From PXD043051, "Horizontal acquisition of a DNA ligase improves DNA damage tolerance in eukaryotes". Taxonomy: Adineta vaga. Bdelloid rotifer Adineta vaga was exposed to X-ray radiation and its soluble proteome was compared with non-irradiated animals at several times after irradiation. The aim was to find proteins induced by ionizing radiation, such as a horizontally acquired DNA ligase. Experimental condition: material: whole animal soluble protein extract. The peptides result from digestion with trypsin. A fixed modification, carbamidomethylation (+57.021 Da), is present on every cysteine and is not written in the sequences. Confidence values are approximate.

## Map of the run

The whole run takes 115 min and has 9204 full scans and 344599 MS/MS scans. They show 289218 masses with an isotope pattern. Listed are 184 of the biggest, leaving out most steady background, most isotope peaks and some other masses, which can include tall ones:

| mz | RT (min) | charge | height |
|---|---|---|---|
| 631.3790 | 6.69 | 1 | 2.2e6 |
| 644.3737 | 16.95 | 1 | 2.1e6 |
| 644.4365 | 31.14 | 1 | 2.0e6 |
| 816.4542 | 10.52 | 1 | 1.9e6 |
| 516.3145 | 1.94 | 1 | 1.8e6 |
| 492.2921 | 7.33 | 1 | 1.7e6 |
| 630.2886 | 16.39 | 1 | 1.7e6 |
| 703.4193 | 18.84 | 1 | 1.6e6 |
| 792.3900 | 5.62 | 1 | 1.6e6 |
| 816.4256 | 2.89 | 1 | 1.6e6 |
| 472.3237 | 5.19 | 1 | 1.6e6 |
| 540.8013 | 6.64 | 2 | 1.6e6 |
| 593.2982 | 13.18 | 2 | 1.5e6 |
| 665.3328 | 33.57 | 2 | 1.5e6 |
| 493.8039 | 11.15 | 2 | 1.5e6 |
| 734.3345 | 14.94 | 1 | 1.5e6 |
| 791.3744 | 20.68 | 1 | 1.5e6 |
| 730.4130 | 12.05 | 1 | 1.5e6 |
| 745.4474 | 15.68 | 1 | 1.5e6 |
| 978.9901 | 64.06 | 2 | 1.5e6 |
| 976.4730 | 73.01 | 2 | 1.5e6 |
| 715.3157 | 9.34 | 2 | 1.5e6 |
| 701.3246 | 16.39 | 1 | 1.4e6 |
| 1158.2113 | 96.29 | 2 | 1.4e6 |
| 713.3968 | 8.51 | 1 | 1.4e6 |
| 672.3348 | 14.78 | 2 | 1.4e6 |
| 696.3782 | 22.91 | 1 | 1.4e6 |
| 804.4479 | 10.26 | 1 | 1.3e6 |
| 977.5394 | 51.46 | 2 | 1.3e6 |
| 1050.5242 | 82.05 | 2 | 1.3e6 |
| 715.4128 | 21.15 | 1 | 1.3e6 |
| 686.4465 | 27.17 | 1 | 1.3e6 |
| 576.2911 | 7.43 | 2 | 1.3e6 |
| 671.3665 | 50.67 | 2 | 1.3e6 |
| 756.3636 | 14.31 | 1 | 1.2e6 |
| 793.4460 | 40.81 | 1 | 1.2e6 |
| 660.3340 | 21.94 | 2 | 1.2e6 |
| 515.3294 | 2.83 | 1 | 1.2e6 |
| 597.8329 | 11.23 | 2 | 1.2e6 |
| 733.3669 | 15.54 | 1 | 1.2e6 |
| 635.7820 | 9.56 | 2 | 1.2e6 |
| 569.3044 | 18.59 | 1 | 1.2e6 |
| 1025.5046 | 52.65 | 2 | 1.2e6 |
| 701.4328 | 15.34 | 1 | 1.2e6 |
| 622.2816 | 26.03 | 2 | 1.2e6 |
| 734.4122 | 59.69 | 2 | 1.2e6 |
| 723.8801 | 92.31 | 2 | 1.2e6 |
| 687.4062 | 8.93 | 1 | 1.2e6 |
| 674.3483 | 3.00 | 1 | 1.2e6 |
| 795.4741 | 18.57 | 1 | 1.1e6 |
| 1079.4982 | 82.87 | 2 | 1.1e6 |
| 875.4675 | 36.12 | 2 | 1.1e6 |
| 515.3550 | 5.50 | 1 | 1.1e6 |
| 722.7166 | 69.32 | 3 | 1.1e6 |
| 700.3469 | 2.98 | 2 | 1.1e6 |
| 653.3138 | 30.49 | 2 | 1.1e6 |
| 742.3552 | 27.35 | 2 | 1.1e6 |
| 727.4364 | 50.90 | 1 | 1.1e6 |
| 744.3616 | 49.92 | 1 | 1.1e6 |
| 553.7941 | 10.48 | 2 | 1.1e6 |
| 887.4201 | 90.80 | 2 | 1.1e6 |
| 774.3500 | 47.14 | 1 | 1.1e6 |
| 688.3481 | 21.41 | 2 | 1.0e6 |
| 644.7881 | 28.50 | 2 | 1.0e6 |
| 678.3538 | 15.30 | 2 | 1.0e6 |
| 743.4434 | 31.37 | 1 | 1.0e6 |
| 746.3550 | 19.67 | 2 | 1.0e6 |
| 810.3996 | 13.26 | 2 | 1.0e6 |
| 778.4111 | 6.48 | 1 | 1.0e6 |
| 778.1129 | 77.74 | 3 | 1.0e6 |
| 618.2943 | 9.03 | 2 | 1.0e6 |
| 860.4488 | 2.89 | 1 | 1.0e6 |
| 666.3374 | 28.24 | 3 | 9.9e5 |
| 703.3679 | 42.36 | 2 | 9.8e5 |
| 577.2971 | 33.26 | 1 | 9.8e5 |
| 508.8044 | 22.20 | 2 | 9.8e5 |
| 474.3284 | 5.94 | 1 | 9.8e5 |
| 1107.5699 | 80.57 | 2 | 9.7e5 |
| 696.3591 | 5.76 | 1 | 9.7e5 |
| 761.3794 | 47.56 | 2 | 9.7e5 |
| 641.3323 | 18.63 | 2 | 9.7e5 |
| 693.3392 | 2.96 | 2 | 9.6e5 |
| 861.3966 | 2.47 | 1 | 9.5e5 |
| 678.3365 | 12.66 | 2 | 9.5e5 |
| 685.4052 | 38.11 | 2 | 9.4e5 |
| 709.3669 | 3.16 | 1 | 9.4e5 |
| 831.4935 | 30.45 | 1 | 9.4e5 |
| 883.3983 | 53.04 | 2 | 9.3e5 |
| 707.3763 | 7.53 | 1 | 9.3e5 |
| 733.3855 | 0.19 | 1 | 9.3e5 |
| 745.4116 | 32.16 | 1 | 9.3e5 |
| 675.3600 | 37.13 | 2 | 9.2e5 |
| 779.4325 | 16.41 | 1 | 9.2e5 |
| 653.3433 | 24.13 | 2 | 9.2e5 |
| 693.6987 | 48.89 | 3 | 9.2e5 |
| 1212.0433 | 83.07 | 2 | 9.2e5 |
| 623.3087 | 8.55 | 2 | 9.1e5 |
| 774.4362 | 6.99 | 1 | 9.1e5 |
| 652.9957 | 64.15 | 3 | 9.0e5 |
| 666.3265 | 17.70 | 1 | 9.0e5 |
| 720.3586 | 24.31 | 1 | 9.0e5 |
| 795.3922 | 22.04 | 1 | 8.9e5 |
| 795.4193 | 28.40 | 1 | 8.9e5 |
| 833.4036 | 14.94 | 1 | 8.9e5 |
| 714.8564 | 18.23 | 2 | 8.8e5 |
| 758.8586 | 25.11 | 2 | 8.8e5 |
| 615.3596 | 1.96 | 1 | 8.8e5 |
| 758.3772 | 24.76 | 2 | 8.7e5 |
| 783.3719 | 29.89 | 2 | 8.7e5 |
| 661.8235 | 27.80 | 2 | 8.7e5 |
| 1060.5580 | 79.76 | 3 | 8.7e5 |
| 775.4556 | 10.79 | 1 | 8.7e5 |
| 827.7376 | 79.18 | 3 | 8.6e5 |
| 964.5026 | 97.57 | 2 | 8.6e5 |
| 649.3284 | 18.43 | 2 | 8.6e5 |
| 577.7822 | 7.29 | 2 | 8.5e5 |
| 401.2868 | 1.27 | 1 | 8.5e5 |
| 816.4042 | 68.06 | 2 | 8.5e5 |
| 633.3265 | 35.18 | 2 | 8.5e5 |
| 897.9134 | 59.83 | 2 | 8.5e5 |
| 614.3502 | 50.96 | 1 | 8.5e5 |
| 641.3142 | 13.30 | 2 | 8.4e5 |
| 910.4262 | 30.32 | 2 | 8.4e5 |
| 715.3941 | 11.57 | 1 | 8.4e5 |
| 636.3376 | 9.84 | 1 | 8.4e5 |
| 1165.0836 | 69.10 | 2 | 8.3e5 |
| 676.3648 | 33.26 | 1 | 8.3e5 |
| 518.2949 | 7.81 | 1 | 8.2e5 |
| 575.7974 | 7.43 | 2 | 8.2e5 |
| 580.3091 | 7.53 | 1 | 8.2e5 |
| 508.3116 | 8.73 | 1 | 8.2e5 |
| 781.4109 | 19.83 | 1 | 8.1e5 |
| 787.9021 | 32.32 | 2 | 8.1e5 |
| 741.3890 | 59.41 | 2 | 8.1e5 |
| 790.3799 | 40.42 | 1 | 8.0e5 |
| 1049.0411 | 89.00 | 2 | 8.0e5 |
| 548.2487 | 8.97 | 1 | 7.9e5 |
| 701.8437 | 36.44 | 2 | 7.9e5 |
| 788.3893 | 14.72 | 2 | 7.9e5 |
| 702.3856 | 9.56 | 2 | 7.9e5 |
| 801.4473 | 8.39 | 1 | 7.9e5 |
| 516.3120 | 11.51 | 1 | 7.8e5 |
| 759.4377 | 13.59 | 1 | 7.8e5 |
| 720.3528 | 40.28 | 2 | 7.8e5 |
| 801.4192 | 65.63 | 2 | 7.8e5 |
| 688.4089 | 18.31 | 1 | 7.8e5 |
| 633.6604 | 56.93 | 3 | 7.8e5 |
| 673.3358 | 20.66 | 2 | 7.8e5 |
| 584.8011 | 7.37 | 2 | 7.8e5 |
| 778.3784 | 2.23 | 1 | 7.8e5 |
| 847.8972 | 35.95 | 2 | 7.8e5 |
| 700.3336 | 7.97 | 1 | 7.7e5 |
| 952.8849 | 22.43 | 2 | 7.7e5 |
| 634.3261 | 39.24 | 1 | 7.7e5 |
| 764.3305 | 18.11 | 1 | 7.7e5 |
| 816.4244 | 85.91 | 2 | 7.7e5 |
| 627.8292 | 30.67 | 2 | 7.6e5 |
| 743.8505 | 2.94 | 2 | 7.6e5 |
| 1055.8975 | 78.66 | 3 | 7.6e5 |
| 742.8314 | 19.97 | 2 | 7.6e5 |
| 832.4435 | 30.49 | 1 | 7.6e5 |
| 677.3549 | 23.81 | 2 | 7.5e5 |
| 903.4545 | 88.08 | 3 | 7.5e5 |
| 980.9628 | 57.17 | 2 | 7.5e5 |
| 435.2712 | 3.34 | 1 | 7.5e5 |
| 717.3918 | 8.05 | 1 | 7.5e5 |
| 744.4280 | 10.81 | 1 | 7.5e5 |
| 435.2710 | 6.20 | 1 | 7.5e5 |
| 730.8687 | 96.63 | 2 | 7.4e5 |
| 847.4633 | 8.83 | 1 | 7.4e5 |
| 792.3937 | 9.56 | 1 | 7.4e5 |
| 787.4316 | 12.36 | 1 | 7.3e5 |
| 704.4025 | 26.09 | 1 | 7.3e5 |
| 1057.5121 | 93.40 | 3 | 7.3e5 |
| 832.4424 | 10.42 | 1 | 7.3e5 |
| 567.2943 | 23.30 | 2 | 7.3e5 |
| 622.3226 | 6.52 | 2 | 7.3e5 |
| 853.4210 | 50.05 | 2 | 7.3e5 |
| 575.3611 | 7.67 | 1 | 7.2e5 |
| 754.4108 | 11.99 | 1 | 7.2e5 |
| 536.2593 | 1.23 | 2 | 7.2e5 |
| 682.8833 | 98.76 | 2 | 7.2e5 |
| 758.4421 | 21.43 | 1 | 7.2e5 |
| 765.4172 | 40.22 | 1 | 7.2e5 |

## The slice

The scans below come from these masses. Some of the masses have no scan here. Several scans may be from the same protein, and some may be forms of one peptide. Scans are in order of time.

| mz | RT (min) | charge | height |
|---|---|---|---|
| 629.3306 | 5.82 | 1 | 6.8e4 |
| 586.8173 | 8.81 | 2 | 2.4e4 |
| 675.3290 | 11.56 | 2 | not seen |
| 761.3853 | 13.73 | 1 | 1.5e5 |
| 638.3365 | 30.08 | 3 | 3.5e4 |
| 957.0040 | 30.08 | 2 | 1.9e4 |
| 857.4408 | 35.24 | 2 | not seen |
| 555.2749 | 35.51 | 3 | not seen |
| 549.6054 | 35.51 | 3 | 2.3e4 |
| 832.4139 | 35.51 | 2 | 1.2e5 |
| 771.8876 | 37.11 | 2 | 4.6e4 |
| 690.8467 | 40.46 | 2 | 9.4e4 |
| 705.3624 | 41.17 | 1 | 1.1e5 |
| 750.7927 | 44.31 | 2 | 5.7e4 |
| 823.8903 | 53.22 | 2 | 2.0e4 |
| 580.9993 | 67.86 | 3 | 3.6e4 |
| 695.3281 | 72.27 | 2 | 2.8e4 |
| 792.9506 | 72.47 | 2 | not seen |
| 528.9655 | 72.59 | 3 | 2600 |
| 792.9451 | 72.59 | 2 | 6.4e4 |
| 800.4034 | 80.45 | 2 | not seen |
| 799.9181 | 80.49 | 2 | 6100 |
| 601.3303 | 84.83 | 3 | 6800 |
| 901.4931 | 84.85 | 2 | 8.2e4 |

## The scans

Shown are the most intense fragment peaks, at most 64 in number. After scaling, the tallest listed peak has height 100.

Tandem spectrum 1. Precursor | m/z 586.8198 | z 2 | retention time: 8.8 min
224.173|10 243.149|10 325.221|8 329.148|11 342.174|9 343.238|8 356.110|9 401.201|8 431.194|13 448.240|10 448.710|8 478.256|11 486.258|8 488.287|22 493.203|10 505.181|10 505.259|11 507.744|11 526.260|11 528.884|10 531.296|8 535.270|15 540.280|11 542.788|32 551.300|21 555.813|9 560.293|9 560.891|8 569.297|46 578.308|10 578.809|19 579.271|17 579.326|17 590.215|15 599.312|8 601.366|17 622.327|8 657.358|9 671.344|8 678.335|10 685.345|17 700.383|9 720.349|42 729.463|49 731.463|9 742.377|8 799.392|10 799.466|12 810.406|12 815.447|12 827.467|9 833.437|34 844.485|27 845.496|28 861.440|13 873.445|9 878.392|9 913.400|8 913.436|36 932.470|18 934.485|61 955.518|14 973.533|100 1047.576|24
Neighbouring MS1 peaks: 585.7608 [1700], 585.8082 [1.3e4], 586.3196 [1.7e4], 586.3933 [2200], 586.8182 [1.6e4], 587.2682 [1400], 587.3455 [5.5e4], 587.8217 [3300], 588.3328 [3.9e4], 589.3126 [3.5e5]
Fragment matches: y4 (488.287), y5 (601.366), y6 (729.463), y7 (844.485), y8 (973.533), y9 2+ (551.300), b3 (329.148), b6 (685.345), b7 (799.392), b8 (913.436), y7-NH3 (827.467), y8-H2O (955.518), y8-H2O 2+ (478.256), y9-NH3 2+ (542.788), b8-NH3 2+ (448.710), b9-NH3 2+ (505.259), a6 (657.358), precursor-NH3 2+ (578.308), int. EDKI (486.258), y7 iso1 (845.496)
Suggested sequence: AQEDKINNLK
Confidence in the match: confident, 99%
Source protein: Spectrin alpha chain (EDS130_LOCUS7387, A0A813WB21, Adineta ricciae)

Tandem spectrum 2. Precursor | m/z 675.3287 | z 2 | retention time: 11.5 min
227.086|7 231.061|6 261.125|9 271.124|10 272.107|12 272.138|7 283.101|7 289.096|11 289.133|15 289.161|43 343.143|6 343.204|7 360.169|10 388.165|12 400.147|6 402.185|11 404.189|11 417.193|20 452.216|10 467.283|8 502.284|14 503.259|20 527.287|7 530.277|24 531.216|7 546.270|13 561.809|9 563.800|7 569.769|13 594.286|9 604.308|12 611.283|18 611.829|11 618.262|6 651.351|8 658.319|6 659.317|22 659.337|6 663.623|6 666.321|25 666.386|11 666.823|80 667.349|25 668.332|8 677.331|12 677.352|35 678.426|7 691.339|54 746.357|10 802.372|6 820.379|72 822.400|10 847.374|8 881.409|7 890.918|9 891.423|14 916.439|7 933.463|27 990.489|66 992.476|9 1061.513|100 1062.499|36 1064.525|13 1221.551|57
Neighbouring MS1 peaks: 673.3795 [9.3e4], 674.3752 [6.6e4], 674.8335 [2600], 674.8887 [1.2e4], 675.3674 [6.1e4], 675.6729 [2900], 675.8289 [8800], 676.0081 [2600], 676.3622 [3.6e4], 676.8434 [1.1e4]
Fragment matches: y2 (289.161), y3 (404.189), y4 (503.259), y5 (604.308), y6 (691.339), y7 (820.379), y8 (933.463), y9 (990.489), y11 (1221.551), y11 2+ (611.283), b2 (289.133), b3 (360.169), b4 (417.193), b5 (530.277), b6 (659.317), b7 (746.357), b10 (1061.513), y2-NH3 (272.138), y7-H2O (802.372), y7-NH3 2+ (402.185), y8-NH3 (916.439), b2-H2O (271.124), b2-NH3 (272.107), b3-NH3 (343.143), a5 (502.284), precursor-H2O 2+ (666.321), precursor-NH3 2+ (666.823), int. CAG (289.096)
Suggested sequence: KCAGLESTVDNR
Confidence in the match: confident, 99%
Source protein: Spectrin alpha chain (EDS130_LOCUS7387, A0A813WB21, Adineta ricciae)

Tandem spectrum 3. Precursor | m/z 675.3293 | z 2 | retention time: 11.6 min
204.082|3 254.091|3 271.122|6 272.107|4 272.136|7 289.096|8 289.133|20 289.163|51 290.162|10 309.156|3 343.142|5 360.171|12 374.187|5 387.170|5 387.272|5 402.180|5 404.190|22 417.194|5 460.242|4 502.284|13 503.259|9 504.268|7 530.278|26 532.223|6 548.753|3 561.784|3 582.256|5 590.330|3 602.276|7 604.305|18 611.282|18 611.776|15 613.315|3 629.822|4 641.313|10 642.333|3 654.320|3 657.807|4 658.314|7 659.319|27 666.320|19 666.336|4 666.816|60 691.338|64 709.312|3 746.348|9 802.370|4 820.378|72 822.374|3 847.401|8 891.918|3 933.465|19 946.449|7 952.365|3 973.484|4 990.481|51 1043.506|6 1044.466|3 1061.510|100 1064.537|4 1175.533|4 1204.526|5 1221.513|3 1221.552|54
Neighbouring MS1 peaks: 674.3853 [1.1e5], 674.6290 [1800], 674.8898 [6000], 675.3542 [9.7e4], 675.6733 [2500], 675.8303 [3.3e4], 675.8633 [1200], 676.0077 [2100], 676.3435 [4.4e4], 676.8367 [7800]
Same precursor as scan 2 and at about the same time. Recurring here: scan 2's y4, y5, y6, y7, y8, y9, y11 and y11 2+.
Fragment matches: y2 (289.163), y3 (404.190), y4 (503.259), y5 (604.305), y6 (691.338), y7 (820.378), y8 (933.465), y9 (990.481), y11 (1221.552), y11 2+ (611.282), b2 (289.133), b3 (360.171), b4 (417.194), b5 (530.278), b6 (659.319), b7 (746.348), b8 (847.401), b11 (1175.533), y2-NH3 (272.136), y7-H2O (802.370), y7-NH3 2+ (402.180), y10-H2O (1043.506), y11-NH3 (1204.526), y11-H2O 2+ (602.276), b2-H2O (271.122), b2-NH3 (272.107), b3-NH3 (343.142), b6-H2O (641.313), b10-NH3 (1044.466), a5 (502.284), precursor-H2O 2+ (666.320), precursor-NH3 2+ (666.816), int. CAG (289.096)
Suggested sequence: KCAGLESTVDNR
Confidence in the match: confident, 99%
Source protein: Spectrin alpha chain (EDS130_LOCUS7387, A0A813WB21, Adineta ricciae)

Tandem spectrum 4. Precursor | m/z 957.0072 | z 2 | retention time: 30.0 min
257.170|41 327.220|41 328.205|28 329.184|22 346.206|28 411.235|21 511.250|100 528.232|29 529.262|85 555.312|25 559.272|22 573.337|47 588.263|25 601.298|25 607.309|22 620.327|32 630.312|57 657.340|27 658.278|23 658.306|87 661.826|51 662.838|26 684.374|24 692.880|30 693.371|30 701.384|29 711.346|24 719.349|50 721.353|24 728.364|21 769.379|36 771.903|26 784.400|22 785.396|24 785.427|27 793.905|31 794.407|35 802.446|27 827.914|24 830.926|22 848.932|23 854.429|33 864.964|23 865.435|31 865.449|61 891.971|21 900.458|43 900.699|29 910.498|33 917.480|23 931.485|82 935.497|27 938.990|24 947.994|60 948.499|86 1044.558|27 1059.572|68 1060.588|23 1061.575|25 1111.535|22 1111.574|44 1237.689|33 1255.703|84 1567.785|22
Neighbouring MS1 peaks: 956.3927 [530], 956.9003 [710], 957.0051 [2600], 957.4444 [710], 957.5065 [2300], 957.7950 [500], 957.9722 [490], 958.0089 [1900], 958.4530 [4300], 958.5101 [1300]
Fragment matches: y3 (346.206), y5 (573.337), y6 (701.384), y7 (802.446), y8 (931.485), y9 (1059.572), y11 (1255.703), y12 2+ (692.880), y14 2+ (793.905), y17 2+ (900.458), b6 (529.262), b7 (658.306), b9 (854.429), b11 (1111.574), b15 (1567.785), b15 2+ (784.400), y3-NH3 (329.184), y6-NH3 (684.374), y7-NH3 (785.427), y11-H2O (1237.689), y14-NH3 2+ (785.396), b6-H2O (511.250), b13-H2O 2+ (661.826), b14-NH3 2+ (719.349), a7 (630.312), precursor-H2O 2+ (947.994), precursor-NH3 2+ (948.499), int. PVKET (555.312), y14 2+ iso1 (794.407)
Suggested sequence: LAAASDEPVKETQNLQAK
Confidence in the match: confident, 99%
Source protein: Spectrin alpha chain (EDS130_LOCUS7387, A0A813WB21, Adineta ricciae)

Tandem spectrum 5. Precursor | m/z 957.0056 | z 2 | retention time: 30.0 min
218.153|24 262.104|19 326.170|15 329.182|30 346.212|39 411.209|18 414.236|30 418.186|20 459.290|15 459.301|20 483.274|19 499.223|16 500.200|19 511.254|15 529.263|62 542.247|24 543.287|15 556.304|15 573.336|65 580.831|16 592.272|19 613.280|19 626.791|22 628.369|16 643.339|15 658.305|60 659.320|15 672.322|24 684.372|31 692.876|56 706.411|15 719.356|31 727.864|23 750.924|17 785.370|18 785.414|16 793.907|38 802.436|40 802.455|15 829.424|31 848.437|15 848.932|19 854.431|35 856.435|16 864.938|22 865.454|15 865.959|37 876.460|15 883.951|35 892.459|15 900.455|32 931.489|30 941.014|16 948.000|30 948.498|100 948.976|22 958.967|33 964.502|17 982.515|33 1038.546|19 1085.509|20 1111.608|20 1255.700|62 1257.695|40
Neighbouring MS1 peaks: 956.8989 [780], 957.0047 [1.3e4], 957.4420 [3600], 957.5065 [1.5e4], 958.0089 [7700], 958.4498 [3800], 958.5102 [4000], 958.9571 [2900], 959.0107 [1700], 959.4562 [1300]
The same precursor as scan 4 and at about the same time. Recurring here: that scan's y3, y5, y7, y8, y11, y12 2+, y14 2+ and y17 2+.
Fragment matches: y2 (218.153), y3 (346.212), y4 (459.290), y5 (573.336), y7 (802.436), y8 (931.489), y11 (1255.700), y12 2+ (692.876), y14 2+ (793.907), y15 2+ (829.424), y16 2+ (864.938), y17 2+ (900.455), b5 (414.236), b6 (529.263), b7 (658.305), b9 (854.431), b10 (982.515), b14 2+ (727.864), b16 2+ (848.437), b17 2+ (883.951), y3-NH3 (329.182), y5-NH3 (556.304), y6-NH3 (684.372), y7-NH3 (785.414), y16-NH3 2+ (856.435), b6-H2O (511.254), b10-H2O (964.502), b14-NH3 2+ (719.356), precursor-H2O 2+ (948.000), precursor-NH3 2+ (948.498), int. EPV (326.170), b16 2+ iso1 (848.932)
Suggested sequence: LAAASDEPVKETQNLQAK
Confidence in the match: confident, 99%
Source protein: Spectrin alpha chain (EDS130_LOCUS7387, A0A813WB21, Adineta ricciae)

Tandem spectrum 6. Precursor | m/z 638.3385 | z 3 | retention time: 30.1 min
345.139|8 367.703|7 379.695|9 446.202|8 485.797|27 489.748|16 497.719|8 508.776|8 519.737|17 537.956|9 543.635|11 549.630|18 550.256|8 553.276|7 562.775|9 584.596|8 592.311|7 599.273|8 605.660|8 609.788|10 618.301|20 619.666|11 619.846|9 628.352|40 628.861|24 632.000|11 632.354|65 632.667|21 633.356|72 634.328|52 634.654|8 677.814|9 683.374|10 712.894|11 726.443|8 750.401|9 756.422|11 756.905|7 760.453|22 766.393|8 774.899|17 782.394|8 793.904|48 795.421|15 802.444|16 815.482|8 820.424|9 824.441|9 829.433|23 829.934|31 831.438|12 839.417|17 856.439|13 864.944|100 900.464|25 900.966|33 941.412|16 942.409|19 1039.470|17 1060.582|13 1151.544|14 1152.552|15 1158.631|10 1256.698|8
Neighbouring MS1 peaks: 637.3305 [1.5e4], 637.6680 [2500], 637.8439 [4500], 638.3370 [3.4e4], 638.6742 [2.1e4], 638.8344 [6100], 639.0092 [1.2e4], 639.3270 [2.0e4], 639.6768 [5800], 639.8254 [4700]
Same neutral mass as scan 5, at another charge and at about the same time. The peaks in common include scan 5's y7, y14 2+, y15 2+, y16 2+ and y17 2+.
Fragment matches: y7 (802.444), y10 (1158.631), y11 2+ (628.352), y13 2+ (750.401), y14 2+ (793.904), y15 2+ (829.433), y16 2+ (864.944), y17 2+ (900.464), y11-NH3 2+ (619.846), y15-H2O 2+ (820.424), y16-NH3 2+ (856.439), b16-H2O 2+ (839.417), precursor-NH3 3+ (632.667), int. AASD (345.139), int. PVKETQ (683.374), y15 2+ iso1 (829.934), y17 2+ iso1 (900.966)
Suggested sequence: LAAASDEPVKETQNLQAK
Confidence in the match: fairly confident, 90%
Source protein: Spectrin alpha chain (EDS130_LOCUS7387, A0A813WB21, Adineta ricciae)

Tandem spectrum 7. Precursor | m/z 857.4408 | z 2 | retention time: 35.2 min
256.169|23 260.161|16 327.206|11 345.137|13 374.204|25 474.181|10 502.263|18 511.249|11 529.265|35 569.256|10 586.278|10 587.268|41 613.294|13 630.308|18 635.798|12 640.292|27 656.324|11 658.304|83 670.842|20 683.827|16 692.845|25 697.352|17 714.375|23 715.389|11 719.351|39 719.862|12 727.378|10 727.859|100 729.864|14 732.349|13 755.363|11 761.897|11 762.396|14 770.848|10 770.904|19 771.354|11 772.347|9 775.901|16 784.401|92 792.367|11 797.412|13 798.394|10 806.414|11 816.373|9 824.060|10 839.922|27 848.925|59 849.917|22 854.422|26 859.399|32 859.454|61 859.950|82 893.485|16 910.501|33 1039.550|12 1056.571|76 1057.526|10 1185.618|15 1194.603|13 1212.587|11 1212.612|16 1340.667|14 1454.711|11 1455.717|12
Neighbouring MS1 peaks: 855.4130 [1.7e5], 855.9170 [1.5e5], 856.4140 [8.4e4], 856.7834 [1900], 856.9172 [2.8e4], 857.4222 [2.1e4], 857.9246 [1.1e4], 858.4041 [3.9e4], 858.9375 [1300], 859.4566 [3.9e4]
Compared with scan 5, this peptide measures about 199.13 Da lighter. The peaks in common include scan 5's b6, b7, b9 and b14 2+. Shifted by that mass, divided by the ion's charge: that scan's b17 2+ to 784.401 (b15 2+ here), y4 to 260.161 (y2 here), y5 to 374.204 (y3 here), y8 to 732.349 (y6 here), y11 to 1056.571 (y9 here).
Fragment matches: y2 (260.161), y3 (374.204), y4 (502.263), y6 (732.349), y9 (1056.571), y10 (1185.618), y13 2+ (729.864), b3 (256.169), b4 (327.206), b6 (529.265), b7 (658.304), b8 (755.363), b9 (854.422), b12 (1212.612), b13 (1340.667), b13 2+ (670.842), b14 (1454.711), b14 2+ (727.859), b15 2+ (784.401), y5-NH3 (586.278), y9-NH3 (1039.550), y15-NH3 2+ (792.367), b6-H2O (511.249), b7-H2O (640.292), b12-H2O (1194.603), b14-NH3 2+ (719.351), b15-NH3 2+ (775.901), a7 (630.308), precursor-NH3 2+ (848.925), b14 iso1 (1455.717)
Suggested sequence: LAAASDEPVKETQNLQ
Confidence in the match: confident, 99%
Source protein: Spectrin alpha chain (EDS130_LOCUS7387, A0A813WB21, Adineta ricciae)

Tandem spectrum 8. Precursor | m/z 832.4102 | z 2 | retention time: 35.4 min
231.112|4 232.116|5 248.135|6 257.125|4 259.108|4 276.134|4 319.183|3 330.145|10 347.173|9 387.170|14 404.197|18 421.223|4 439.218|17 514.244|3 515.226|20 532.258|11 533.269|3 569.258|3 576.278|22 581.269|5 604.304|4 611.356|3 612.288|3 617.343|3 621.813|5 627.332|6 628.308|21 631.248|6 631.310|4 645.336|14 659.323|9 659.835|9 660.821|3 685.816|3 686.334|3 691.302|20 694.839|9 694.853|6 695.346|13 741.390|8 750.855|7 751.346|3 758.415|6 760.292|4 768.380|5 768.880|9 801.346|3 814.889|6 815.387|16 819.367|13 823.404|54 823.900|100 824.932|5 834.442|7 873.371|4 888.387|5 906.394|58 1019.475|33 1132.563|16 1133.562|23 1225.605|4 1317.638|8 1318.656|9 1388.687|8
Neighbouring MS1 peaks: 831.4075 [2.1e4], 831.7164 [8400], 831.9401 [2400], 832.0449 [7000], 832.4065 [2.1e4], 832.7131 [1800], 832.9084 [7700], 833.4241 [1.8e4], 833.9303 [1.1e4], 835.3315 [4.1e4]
Fragment matches: y3 (439.218), y4 (576.278), y5 (691.302), y6 (819.367), y7 (906.394), y8 (1019.475), y9 (1132.563), y11 (1317.638), y11 2+ (659.323), y12 (1388.687), y13 2+ (768.380), b2 (276.134), b3 (347.173), b4 (404.197), b5 (532.258), b6 (645.336), b7 (758.415), b11 (1225.605), b12 2+ (694.839), y6-H2O (801.346), y7-H2O (888.387), y10-H2O 2+ (621.813), b2-NH3 (259.108), b3-NH3 (330.145), b4-NH3 (387.170), b5-H2O (514.244), b5-NH3 (515.226), b6-H2O (627.332), b6-NH3 (628.308), b7-NH3 (741.390), b11-H2O 2+ (604.304), b12-H2O 2+ (685.816), b12-NH3 2+ (686.334), b13-NH3 2+ (750.855), a2 (248.135), a6 (617.343), precursor-H2O 2+ (823.404), precursor-NH3 2+ (823.900), int. AGQ (257.125), b12 2+ iso1 (695.346), y13 2+ iso1 (768.880)
Suggested sequence: QFAGQLISQDHYEK
Confidence in the match: confident, 99%
Source protein: Spectrin alpha chain (EDS130_LOCUS7387, A0A813WB21, Adineta ricciae)

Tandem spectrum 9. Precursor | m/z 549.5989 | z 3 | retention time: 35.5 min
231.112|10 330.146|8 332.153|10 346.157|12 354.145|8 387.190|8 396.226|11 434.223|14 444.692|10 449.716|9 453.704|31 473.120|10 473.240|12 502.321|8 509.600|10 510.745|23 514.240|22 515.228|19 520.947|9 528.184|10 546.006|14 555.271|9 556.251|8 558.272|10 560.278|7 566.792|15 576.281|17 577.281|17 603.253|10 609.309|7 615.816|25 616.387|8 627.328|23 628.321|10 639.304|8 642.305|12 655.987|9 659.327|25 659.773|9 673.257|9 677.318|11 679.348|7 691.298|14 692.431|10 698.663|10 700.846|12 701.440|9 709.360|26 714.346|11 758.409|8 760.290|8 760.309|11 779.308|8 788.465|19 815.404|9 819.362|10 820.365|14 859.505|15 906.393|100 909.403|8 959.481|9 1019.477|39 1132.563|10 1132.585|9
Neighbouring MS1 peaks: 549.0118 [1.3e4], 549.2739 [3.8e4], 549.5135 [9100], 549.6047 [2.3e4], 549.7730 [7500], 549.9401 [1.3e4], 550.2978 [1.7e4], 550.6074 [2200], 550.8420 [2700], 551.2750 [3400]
Against scan 8, this peptide measures about 17.03 Da lighter. Recurring here: that scan's y4, y5, y6, y7, y8, y9 and y11 2+. Shifted by that mass: scan 8's b3 to 330.146, b5 to 515.228.
Fragment matches: y4 (576.281), y5 (691.298), y5 2+ (346.157), y6 (819.362), y7 (906.393), y7 2+ (453.704), y8 (1019.477), y9 (1132.563), y9 2+ (566.792), y11 2+ (659.327), b3 (330.146), b5 (515.228), b6 (628.321), y4-H2O (558.272), y7-H2O 2+ (444.692), b12-H2O 2+ (677.318), a2 (231.112)
Suggested sequence: (-17.03)-QFAGQLISQDHYEK
Confidence in the match: confident, 99%
Source protein: Spectrin alpha chain (EDS130_LOCUS7387, A0A813WB21, Adineta ricciae)

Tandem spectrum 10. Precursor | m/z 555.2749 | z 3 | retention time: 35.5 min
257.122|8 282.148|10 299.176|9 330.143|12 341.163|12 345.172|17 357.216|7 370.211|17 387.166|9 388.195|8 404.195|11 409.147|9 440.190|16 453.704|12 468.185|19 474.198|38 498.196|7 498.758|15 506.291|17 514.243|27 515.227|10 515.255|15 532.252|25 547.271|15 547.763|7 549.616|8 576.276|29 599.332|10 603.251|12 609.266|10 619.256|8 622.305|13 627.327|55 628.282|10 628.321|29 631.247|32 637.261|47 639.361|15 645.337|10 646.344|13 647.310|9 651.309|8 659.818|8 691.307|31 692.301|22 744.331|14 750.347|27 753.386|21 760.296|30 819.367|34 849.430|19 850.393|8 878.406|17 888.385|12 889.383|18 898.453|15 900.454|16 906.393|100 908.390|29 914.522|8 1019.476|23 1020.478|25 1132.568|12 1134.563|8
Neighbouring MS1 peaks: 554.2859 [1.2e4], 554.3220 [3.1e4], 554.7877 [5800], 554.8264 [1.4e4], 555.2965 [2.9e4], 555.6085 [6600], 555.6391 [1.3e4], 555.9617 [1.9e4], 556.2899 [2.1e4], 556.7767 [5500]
Same neutral mass as scan 8, in a different charge state and at about the same time. Shared peaks include that scan's b5, b6, y4, y5, y6, y7, y8 and y9.
Fragment matches: y4 (576.276), y5 (691.307), y6 (819.367), y7 (906.393), y7 2+ (453.704), y8 (1019.476), y9 (1132.568), b4 (404.195), b5 (532.252), b6 (645.337), y7-H2O (888.385), y7-NH3 (889.383), y10-NH3 2+ (622.305), b3-NH3 (330.143), b4-NH3 (387.166), b5-H2O (514.243), b5-NH3 (515.227), b6-H2O (627.327), b13-H2O 2+ (750.347), int. AGQL (370.211), int. SQDH (468.185), y8 iso1 (1020.478)
Suggested sequence: QFAGQLISQDHYEK
Confidence in the match: confident, 99%
Source protein: Spectrin alpha chain (EDS130_LOCUS7387, A0A813WB21, Adineta ricciae)

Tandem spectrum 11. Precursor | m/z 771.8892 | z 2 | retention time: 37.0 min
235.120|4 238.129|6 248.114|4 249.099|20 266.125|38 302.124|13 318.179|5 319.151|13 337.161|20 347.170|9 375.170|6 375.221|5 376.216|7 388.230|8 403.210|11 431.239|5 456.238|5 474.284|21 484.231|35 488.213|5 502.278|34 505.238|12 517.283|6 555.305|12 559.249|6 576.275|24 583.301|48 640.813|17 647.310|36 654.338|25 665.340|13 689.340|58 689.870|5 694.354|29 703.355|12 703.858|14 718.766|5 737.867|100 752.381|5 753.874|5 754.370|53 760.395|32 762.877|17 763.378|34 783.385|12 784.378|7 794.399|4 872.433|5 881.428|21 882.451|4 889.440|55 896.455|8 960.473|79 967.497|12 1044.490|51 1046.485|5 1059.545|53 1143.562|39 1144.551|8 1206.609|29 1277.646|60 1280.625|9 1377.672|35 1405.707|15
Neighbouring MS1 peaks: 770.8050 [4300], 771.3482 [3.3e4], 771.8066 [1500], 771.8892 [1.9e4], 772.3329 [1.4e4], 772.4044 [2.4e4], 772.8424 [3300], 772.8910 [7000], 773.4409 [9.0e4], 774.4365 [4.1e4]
Fragment matches: y4 (505.238), y5 (576.275), y6 (647.310), y7 (760.395), y8 (889.440), y9 (960.473), y10 (1059.545), y11 (1206.609), y12 (1277.646), y13 (1405.707), y13 2+ (703.355), b2 (266.125), b3 (337.161), b4 (484.231), b5 (583.301), b6 (654.338), b7 (783.385), b8 (896.455), b9 (967.497), y4-NH3 (488.213), y5-NH3 (559.249), y13-H2O 2+ (694.354), b2-H2O (248.114), b2-NH3 (249.099), b3-H2O (319.151), a2 (238.129), a4 (456.238), a5 (555.305), precursor-H2O 2+ (762.877), precursor-NH3 2+ (763.378), int. AFV (318.179), int. QAF (347.170), y13 2+ iso1 (703.858)
Suggested sequence: HQAFVAELAANTDR
Confidence in the match: confident, 99%
Source protein: Spectrin alpha chain (EDS130_LOCUS7387, A0A813WB21, Adineta ricciae)

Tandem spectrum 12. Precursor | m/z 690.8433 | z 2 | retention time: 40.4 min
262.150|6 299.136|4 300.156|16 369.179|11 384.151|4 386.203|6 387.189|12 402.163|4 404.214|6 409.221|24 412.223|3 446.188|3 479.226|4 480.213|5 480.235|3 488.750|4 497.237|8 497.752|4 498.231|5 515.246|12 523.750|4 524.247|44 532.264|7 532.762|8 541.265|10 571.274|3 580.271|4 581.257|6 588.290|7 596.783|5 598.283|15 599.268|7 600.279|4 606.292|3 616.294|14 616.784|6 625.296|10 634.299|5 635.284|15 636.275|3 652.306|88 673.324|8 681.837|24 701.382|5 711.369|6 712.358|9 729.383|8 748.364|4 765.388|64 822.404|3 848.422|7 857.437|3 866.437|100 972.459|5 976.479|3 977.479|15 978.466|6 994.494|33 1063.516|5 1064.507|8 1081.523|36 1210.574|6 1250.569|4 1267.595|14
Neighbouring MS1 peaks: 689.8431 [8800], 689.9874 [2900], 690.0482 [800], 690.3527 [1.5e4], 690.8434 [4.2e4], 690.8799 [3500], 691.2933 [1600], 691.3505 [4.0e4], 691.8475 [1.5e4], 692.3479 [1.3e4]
Fragment matches: y2 (262.150), y3 (409.221), y4 (524.247), y5 (652.306), y6 (765.388), y7 (866.437), y8 (994.494), y8 2+ (497.752), y9 (1081.523), y9 2+ (541.265), y10 (1210.574), y11 (1267.595), y11 2+ (634.299), b3 (300.156), b4 (387.189), b5 (515.246), b6 (616.294), b7 (729.383), b8 (857.437), b9 (972.459), y5-NH3 (635.284), y6-NH3 (748.364), y7-H2O (848.422), y8-H2O (976.479), y8-NH3 (977.479), y8-H2O 2+ (488.750), y9-H2O (1063.516), y9-NH3 (1064.507), y9-H2O 2+ (532.264), y10-H2O 2+ (596.783), y11-NH3 (1250.569), y11-H2O 2+ (625.296), b4-H2O (369.179), b5-H2O (497.237), b6-H2O (598.283), b6-NH3 (599.268), b7-H2O (711.369), b7-NH3 (712.358), a7 (701.382), precursor-H2O 2+ (681.837), int. GESQ (402.163), int. ESQT (446.188), y9-H2O 2+ iso1 (532.762)
Suggested sequence: LGESQTLQDFSR
Confidence in the match: confident, 99%
Source protein: Spectrin alpha chain (EDS130_LOCUS7387, A0A813WB21, Adineta ricciae)

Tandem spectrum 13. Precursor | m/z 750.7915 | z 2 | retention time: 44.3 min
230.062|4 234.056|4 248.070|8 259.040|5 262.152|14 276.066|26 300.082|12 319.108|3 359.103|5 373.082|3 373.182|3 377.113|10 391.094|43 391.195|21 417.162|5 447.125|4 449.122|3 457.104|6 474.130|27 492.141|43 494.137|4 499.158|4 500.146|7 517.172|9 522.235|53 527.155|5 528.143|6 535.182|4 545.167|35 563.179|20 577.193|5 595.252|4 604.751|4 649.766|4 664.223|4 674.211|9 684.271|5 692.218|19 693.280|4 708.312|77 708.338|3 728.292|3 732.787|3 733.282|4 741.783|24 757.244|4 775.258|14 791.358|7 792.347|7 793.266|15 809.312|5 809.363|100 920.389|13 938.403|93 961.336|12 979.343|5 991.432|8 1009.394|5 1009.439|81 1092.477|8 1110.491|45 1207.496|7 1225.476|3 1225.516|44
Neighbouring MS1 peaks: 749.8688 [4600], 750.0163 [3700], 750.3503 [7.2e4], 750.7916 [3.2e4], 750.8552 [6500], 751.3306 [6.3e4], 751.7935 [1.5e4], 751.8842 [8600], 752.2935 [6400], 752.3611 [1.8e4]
Fragment matches: y2 (262.152), y3 (391.195), y4 (522.235), y5 (708.312), y6 (809.363), y7 (938.403), y8 (1009.439), y9 (1110.491), y10 (1225.516), y11 2+ (693.280), b2 (276.066), b3 (391.094), b4 (492.141), b5 (563.179), b6 (692.218), b7 (793.266), b8 (979.343), y3-H2O (373.182), y6-H2O (791.358), y7-H2O (920.389), y8-H2O (991.432), y9-H2O (1092.477), y10-H2O (1207.496), y10-NH3 2+ (604.751), y11-H2O 2+ (684.271), b3-H2O (373.082), b4-H2O (474.130), b5-H2O (545.167), b6-H2O (674.211), b7-H2O (775.258), b8-H2O (961.336), a2 (248.070), a5 (535.182), a6 (664.223), precursor-H2O 2+ (741.783), int. CDT-H2O (359.103), int. CDT (377.113), int. DTAE (417.162)
Suggested sequence: DCDTAETWMESR
Confidence in the match: confident, 99%
Source protein: Spectrin alpha chain (EDS130_LOCUS7387, A0A813WB21, Adineta ricciae)

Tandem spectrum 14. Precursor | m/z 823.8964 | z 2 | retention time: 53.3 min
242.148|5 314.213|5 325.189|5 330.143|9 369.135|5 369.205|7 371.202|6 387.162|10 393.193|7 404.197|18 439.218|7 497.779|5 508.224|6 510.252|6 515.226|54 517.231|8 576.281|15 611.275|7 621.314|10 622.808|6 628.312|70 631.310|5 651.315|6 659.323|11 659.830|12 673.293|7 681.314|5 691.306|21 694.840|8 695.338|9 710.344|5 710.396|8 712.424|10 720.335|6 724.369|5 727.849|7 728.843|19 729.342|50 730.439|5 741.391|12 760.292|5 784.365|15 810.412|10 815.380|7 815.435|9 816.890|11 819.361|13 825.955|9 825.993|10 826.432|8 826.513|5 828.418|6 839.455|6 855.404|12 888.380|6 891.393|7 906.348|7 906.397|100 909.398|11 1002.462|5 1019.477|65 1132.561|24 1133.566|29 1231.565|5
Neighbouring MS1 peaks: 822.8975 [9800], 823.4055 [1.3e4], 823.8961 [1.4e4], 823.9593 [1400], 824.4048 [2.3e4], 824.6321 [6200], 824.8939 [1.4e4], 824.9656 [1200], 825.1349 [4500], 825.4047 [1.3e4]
Same neutral mass as scan 9, at another charge, but 18 min later. Shared peaks include scan 9's b6, y4, y5, y6, y7, y8, y9 and y11 2+.
Fragment matches: y3 (439.218), y4 (576.281), y5 (691.306), y6 (819.361), y7 (906.397), y8 (1019.477), y8 2+ (510.252), y9 (1132.561), y11 2+ (659.323), y12 2+ (694.840), b3 (330.143), b4 (387.162), b5 (515.226), b6 (628.312), b7 (741.391), b8 (828.418), y5-H2O (673.293), y7-H2O (888.380), y8-NH3 (1002.462), b6-NH3 (611.275), b7-NH3 (724.369), b8-H2O (810.412), precursor-NH3 2+ (815.380), int. QL (242.148), y11 2+ iso1 (659.830), y12 2+ iso1 (695.338), y9 iso1 (1133.566)
Suggested sequence: (-17.03)-QFAGQLISQDHYEK
Confidence in the match: confident, 99%
Source protein: Spectrin alpha chain (EDS130_LOCUS7387, A0A813WB21, Adineta ricciae)

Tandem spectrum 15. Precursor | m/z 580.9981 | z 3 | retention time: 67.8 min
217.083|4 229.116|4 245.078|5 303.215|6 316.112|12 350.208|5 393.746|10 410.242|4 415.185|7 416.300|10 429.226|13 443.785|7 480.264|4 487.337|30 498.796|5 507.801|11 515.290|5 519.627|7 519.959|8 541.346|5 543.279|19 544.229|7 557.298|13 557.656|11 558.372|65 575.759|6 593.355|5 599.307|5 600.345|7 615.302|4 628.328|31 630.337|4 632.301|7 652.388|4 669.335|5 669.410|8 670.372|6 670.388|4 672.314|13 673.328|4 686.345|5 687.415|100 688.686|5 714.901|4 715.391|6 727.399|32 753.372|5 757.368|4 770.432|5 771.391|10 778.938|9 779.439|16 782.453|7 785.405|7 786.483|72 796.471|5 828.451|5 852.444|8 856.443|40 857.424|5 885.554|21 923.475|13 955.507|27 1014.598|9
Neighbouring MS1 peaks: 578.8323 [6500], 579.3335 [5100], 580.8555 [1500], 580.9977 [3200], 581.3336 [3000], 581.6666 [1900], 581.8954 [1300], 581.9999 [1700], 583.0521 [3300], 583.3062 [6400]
Fragment matches: y2 (303.215), y3 (416.300), y4 (487.337), y5 (558.372), y6 (687.415), y7 (786.483), y7 2+ (393.746), y8 (885.554), y9 (1014.598), y9 2+ (507.801), y14 2+ (778.938), y14 3+ (519.627), b5 (557.298), b6 (628.328), b7 (727.399), b8 (856.443), b9 (955.507), y5-NH3 (541.346), y6-H2O (669.410), y6-NH3 (670.388), y9-H2O 2+ (498.796), y14-NH3 2+ (770.432), b4-H2O (410.242), a8 (828.451), int. DE-CO (217.083), int. DE (245.078), int. DEA (316.112), int. DEAV (415.185), y14 3+ iso1 (519.959), y14 2+ iso1 (779.439)
Suggested sequence: ALKDEAVEVVEAAIKR
Confidence in the match: confident, 99%
Source protein: Spectrin alpha chain (EDS130_LOCUS7387, A0A813WB21, Adineta ricciae)

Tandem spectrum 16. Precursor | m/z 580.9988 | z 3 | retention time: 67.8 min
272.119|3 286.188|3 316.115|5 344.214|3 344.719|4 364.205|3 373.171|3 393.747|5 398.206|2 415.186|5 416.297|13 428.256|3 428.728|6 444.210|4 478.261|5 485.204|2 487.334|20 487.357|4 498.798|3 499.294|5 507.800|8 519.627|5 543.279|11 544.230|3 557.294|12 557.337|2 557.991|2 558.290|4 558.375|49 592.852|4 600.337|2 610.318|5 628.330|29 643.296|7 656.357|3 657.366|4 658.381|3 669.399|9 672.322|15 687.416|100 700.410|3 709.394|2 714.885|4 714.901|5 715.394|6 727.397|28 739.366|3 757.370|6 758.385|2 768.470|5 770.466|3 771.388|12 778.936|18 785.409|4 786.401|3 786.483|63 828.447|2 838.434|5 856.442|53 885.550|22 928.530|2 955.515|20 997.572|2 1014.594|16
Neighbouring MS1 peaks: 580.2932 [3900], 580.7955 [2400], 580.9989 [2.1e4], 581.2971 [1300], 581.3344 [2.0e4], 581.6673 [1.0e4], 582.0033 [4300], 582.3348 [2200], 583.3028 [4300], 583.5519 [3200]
Same precursor as scan 15 and at about the same time. Shared peaks include that scan's y6, y7, y7 2+, y8, y9, y9 2+, y14 2+ and y14 3+.
Fragment matches: y3 (416.297), y4 (487.334), y5 (558.375), y6 (687.416), y6 2+ (344.214), y7 (786.483), y7 2+ (393.747), y8 (885.550), y9 (1014.594), y9 2+ (507.800), y10 2+ (557.337), y11 2+ (592.852), y12 2+ (657.366), y13 2+ (714.885), y14 2+ (778.936), y14 3+ (519.627), b4 (428.256), b5 (557.294), b6 (628.330), b7 (727.397), b7 2+ (364.205), b8 (856.442), b8 2+ (428.728), b9 (955.515), b9 2+ (478.261), y2-NH3 (286.188), y6-H2O (669.399), y7-H2O (768.470), y9-NH3 (997.572), y9-H2O 2+ (498.798), y9-NH3 2+ (499.294), b6-H2O (610.318), b7-H2O (709.394), b8-H2O (838.434), a6 (600.337), a8 (828.447), int. DEA (316.115), int. KDE (373.171), int. DEAV (415.186), int. KDEA (444.210)
Suggested sequence: ALKDEAVEVVEAAIKR
Confidence in the match: confident, 99%
Source protein: Spectrin alpha chain (EDS130_LOCUS7387, A0A813WB21, Adineta ricciae)

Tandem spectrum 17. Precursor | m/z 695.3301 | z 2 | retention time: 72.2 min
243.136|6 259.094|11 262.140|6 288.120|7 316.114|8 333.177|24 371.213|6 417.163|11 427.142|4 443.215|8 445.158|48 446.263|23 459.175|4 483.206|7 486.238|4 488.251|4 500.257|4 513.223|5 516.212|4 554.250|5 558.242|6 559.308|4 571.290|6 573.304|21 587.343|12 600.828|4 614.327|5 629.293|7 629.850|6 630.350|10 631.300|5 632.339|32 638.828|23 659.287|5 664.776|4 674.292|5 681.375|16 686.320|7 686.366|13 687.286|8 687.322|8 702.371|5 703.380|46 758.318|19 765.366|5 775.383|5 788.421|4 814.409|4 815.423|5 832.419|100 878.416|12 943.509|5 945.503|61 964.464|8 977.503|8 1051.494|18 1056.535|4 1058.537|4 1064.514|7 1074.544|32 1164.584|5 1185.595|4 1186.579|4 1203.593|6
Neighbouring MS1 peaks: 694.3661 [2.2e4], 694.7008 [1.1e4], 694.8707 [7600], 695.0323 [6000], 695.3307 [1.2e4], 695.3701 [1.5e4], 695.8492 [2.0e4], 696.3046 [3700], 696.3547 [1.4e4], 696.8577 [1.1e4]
Fragment matches: y2 (262.140), y3 (333.177), y4 (446.263), y5 (632.339), y6 (703.380), y7 (832.419), y8 (945.503), y9 (1074.544), y10 (1203.593), b3 (316.114), b4 (445.158), b5 (558.242), b6 (687.286), b7 (758.318), y5-H2O (614.327), y7-H2O (814.409), y9-H2O (1056.535), y10-H2O (1185.595), y10-NH3 (1186.579), b4-H2O (427.142), a3 (288.120), a4 (417.163), a6 (659.287), precursor-H2O 2+ (686.320), int. EI (243.136), int. EE (259.094), int. AEEI (443.215), int. WIAD (486.238)
Suggested sequence: DAEEIEAWIADK
Confidence in the match: confident, 99%
Source protein: Spectrin alpha chain (EDS130_LOCUS7387, A0A813WB21, Adineta ricciae)

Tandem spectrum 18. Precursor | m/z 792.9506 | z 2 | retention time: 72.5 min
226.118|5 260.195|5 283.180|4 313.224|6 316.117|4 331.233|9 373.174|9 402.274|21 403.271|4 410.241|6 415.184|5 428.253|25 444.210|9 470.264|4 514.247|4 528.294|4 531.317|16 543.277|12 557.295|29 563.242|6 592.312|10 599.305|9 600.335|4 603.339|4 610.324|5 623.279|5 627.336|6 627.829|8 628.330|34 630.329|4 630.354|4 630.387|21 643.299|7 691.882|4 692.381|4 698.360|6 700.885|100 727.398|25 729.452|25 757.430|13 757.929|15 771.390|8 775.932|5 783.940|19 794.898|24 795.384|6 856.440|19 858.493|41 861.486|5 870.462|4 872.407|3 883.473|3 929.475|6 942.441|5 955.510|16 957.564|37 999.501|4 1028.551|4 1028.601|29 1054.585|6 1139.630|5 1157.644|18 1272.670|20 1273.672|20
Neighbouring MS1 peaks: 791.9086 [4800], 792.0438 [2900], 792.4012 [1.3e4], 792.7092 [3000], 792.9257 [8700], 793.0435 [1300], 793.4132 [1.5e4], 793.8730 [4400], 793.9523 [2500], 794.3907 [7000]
Relative to scan 15, the neutral mass is about 156.09 Da lighter. Recurring here: scan 15's b5, b6, b7, b8 and b9. Shifted by that mass, divided by the ion's charge: that scan's y6 to 531.317 (y5 here), y7 to 630.387 (y6 here), y8 to 729.452 (y7 here), y9 to 858.493 (y8 here), y14 2+ to 700.885 (y13 2+ here).
Fragment matches: y2 (260.195), y3 (331.233), y4 (402.274), y5 (531.317), y6 (630.387), y7 (729.452), y8 (858.493), y9 (957.564), y10 (1028.601), y11 (1157.644), y12 (1272.670), y13 2+ (700.885), y14 2+ (757.430), b3 (313.224), b4 (428.253), b5 (557.295), b6 (628.330), b7 (727.398), b8 (856.440), b9 (955.510), b10 (1054.585), b11 2+ (592.312), b12 2+ (627.829), y11-H2O (1139.630), y13-H2O 2+ (691.882), y13-NH3 2+ (692.381), b4-H2O (410.241), b6-H2O (610.324), a6 (600.335), precursor-H2O 2+ (783.940), int. DEA (316.117), int. KDE (373.174), int. DEAV (415.184), int. KDEA (444.210), y14 2+ iso1 (757.929), y12 iso1 (1273.672)
Suggested sequence: ALKDEAVEVVEAAIK
Confidence in the match: confident, 99%
Source protein: Spectrin alpha chain (EDS130_LOCUS7387, A0A813WB21, Adineta ricciae)

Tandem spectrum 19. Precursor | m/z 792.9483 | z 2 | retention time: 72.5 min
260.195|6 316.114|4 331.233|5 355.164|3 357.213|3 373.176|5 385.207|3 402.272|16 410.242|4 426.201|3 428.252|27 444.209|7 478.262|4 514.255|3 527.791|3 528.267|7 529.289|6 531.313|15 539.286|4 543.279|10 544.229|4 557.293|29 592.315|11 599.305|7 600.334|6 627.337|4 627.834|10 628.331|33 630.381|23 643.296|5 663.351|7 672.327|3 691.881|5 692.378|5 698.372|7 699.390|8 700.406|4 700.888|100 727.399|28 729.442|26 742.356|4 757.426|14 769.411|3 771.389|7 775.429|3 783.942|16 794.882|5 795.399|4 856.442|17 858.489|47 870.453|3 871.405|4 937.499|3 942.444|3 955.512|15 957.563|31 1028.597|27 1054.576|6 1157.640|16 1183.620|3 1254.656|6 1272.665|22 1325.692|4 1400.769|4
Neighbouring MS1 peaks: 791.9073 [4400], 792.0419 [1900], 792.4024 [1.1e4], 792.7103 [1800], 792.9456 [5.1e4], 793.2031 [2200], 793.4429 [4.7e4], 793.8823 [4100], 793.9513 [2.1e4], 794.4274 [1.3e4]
Same precursor as scan 18 and at about the same time. Shared peaks include scan 18's y7, y8, y9, y10, y11, y12, y13 2+ and y14 2+.
Fragment matches: y2 (260.195), y3 (331.233), y4 (402.272), y5 (531.313), y6 (630.381), y7 (729.442), y8 (858.489), y9 (957.563), y10 (1028.597), y11 (1157.640), y12 (1272.665), y13 (1400.769), y13 2+ (700.888), y14 2+ (757.426), b4 (428.252), b5 (557.293), b6 (628.331), b7 (727.399), b8 (856.442), b9 (955.512), b9 2+ (478.262), b10 (1054.576), b10 2+ (527.791), b11 (1183.620), b11 2+ (592.315), b12 (1254.656), b12 2+ (627.834), b13 (1325.692), b13 2+ (663.351), y13-H2O 2+ (691.881), y13-NH3 2+ (692.378), b4-H2O (410.242), b5-H2O (539.286), b9-H2O (937.499), a6 (600.334), precursor-H2O 2+ (783.942), int. DEA (316.114), int. LKD (357.213), int. EAAI (385.207), int. KDEA (444.209)
Suggested sequence: ALKDEAVEVVEAAIK
Confidence in the match: confident, 99%
Source protein: Spectrin alpha chain (EDS130_LOCUS7387, A0A813WB21, Adineta ricciae)

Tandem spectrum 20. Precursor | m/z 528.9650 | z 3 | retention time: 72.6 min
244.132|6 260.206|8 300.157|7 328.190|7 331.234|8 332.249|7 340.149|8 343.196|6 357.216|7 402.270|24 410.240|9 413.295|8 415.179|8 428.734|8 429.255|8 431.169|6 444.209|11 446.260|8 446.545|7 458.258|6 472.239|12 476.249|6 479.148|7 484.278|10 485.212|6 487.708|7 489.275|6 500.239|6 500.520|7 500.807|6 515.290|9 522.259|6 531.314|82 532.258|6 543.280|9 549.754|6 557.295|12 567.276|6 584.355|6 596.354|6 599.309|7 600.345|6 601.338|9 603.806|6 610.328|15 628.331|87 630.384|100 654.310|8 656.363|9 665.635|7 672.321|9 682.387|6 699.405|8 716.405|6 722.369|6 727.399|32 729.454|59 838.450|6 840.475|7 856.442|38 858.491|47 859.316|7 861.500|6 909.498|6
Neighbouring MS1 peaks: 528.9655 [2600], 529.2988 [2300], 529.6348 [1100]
Same neutral mass as scan 19, at another charge and at about the same time. The peaks in common include scan 19's b7, b8, y3, y4, y5, y6, y7 and y8.
Fragment matches: y3 (331.234), y4 (402.270), y5 (531.314), y6 (630.384), y7 (729.454), y8 (858.491), b5 (557.295), b6 (628.331), b7 (727.399), b8 (856.442), b4-H2O (410.240), a7 (699.405), int. EAV (300.157), int. LKD (357.216), int. DEAV (415.179), int. KDEA (444.209)
Suggested sequence: ALKDEAVEVVEAAIK
Confidence in the match: confident, 99%
Source protein: Spectrin alpha chain (EDS130_LOCUS7387, A0A813WB21, Adineta ricciae)

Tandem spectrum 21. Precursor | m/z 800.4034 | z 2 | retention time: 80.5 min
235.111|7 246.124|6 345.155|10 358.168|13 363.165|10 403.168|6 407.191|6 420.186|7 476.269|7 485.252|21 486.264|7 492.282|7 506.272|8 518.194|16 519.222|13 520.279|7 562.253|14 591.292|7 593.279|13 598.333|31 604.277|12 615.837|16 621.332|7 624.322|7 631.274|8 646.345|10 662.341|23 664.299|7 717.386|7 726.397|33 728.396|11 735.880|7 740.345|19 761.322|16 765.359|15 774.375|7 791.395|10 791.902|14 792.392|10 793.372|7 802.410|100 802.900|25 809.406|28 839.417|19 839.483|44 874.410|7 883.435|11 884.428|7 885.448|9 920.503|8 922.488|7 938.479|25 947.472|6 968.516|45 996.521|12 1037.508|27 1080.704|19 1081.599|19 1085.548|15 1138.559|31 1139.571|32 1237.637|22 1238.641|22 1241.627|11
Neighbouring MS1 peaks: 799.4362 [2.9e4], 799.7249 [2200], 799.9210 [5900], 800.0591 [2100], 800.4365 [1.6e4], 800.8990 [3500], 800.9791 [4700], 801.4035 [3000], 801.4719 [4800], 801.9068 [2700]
Fragment matches: y3 (485.252), y4 (598.333), y5 (726.397), y6 (839.483), y7 (968.516), y8 (1081.599), y9 (1241.627), y9 2+ (621.332), b3 (358.168), b4 (518.194), b5 (631.274), precursor-NH3 2+ (791.395), int. ECL (403.168), precursor-NH3 2+ iso1 (791.902)
Suggested sequence: LDECLELQLFYR as its M+1 isotope
Confidence in the match: confident, 99%
Source protein: Spectrin alpha chain (EDS130_LOCUS7387, A0A813WB21, Adineta ricciae)

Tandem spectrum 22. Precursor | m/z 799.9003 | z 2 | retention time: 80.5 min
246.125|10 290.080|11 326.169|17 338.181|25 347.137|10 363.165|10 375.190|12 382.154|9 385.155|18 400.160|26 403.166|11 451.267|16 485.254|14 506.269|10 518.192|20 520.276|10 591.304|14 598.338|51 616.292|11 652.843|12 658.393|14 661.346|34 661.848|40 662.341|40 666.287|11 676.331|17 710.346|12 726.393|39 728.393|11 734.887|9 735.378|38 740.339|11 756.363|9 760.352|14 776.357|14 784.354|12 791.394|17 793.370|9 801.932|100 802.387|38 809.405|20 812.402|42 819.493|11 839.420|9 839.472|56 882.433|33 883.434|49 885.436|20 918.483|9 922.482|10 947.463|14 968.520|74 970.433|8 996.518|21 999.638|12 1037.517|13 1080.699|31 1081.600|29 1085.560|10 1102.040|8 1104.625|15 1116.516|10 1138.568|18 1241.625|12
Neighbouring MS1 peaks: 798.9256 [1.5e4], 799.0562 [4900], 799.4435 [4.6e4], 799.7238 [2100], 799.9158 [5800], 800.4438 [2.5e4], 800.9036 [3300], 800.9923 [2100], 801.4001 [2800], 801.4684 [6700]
Fragment matches: y2 (338.181), y3 (485.254), y4 (598.338), y5 (726.393), y6 (839.472), y7 (968.520), y8 (1081.600), y9 (1241.625), b4 (518.192), precursor-NH3 2+ (791.394), int. ECL-H2O (385.155), int. ECL (403.166)
Suggested sequence: LDECLELQLFYR
Confidence in the match: confident, 99%
Source protein: Spectrin alpha chain (EDS130_LOCUS7387, A0A813WB21, Adineta ricciae)

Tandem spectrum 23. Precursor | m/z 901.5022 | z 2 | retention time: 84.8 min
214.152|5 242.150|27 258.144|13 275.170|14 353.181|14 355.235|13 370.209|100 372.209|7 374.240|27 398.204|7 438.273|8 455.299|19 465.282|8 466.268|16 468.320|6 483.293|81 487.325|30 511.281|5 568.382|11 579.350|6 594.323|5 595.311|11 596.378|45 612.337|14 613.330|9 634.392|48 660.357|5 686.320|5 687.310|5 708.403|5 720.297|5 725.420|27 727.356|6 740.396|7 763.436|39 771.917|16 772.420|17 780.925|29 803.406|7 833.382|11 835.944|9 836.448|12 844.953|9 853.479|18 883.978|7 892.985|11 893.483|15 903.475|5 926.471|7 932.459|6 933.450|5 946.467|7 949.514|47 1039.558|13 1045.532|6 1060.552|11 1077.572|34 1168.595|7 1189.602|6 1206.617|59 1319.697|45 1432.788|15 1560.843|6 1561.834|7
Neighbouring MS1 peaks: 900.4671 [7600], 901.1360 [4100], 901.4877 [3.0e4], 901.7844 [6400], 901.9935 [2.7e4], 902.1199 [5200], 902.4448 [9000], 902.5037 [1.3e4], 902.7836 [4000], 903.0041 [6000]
Fragment matches: y2 (275.170), y3 (374.240), y4 (487.325), y5 (634.392), y6 (763.436), y7 (949.514), y8 (1077.572), y9 (1206.617), y10 (1319.697), y10 2+ (660.357), y11 (1432.788), y12 (1560.843), y12 2+ (780.925), y13 2+ (844.953), b2 (242.150), b3 (370.209), b4 (483.293), b5 (596.378), b6 (725.420), b7 (853.479), b8 (1039.558), b9 (1168.595), y2-NH3 (258.144), y8-NH3 (1060.552), y12-H2O 2+ (771.917), y13-H2O 2+ (835.944), b3-NH3 (353.181), b4-H2O (465.282), b4-NH3 (466.268), b5-NH3 (579.350), b7-NH3 (836.448), a2 (214.152), a4 (455.299), a5 (568.382), precursor-NH3 2+ (892.985), int. QII (355.235), y12-H2O 2+ iso1 (772.420), precursor-NH3 2+ iso1 (893.483), y12 iso1 (1561.834)
Suggested sequence: LQQIIEQWEFLVQK
Confidence in the match: confident, 99%
Source protein: Spectrin alpha chain (EDS130_LOCUS7387, A0A813WB21, Adineta ricciae)

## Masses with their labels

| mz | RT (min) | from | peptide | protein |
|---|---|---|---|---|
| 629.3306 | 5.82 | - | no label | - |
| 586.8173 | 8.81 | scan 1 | AQEDKINNLK | Spectrin alpha chain (A0A813WB21) |
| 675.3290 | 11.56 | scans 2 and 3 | KCAGLESTVDNR | Spectrin alpha chain (A0A813WB21) |
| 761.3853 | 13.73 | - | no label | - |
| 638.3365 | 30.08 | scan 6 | LAAASDEPVKETQNLQAK | Spectrin alpha chain (A0A813WB21) |
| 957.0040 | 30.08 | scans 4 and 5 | LAAASDEPVKETQNLQAK | Spectrin alpha chain (A0A813WB21) |
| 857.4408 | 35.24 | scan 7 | LAAASDEPVKETQNLQ | Spectrin alpha chain (A0A813WB21) |
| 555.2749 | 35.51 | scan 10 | QFAGQLISQDHYEK | Spectrin alpha chain (A0A813WB21) |
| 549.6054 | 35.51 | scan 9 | (-17.03)-QFAGQLISQDHYEK | Spectrin alpha chain (A0A813WB21) |
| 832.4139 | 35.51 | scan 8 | QFAGQLISQDHYEK | Spectrin alpha chain (A0A813WB21) |
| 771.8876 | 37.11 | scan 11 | HQAFVAELAANTDR | Spectrin alpha chain (A0A813WB21) |
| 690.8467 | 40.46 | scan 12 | LGESQTLQDFSR | Spectrin alpha chain (A0A813WB21) |
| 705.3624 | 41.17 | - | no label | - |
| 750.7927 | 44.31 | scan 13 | DCDTAETWMESR | Spectrin alpha chain (A0A813WB21) |
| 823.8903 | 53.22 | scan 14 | (-17.03)-QFAGQLISQDHYEK | Spectrin alpha chain (A0A813WB21) |
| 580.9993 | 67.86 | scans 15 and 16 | ALKDEAVEVVEAAIKR | Spectrin alpha chain (A0A813WB21) |
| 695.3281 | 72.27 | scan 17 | DAEEIEAWIADK | Spectrin alpha chain (A0A813WB21) |
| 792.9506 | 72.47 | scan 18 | ALKDEAVEVVEAAIK | Spectrin alpha chain (A0A813WB21) |
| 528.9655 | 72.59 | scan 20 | ALKDEAVEVVEAAIK | Spectrin alpha chain (A0A813WB21) |
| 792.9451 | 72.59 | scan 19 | ALKDEAVEVVEAAIK | Spectrin alpha chain (A0A813WB21) |
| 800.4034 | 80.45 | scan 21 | LDECLELQLFYR as its M+1 isotope | Spectrin alpha chain (A0A813WB21) |
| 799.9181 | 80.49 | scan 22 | LDECLELQLFYR | Spectrin alpha chain (A0A813WB21) |
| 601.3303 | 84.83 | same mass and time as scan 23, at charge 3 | LQQIIEQWEFLVQK | Spectrin alpha chain (A0A813WB21) |
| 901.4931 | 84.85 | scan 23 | LQQIIEQWEFLVQK | Spectrin alpha chain (A0A813WB21) |

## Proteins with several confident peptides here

- Scans 1, 2, 3, 4, 5, 6, 7, 8, 9, 10, 11, 12, 13, 14, 15, 16, 17, 18, 19, 20, 21, 22 and 23: 13 peptides of Spectrin alpha chain (EDS130_LOCUS7387, A0A813WB21, Adineta ricciae). These scans cover residues 1296-1319, 1322-1337, 1347-1370, 1398-1439, 1448-1461 and 1477-1502 of its 2350 residues.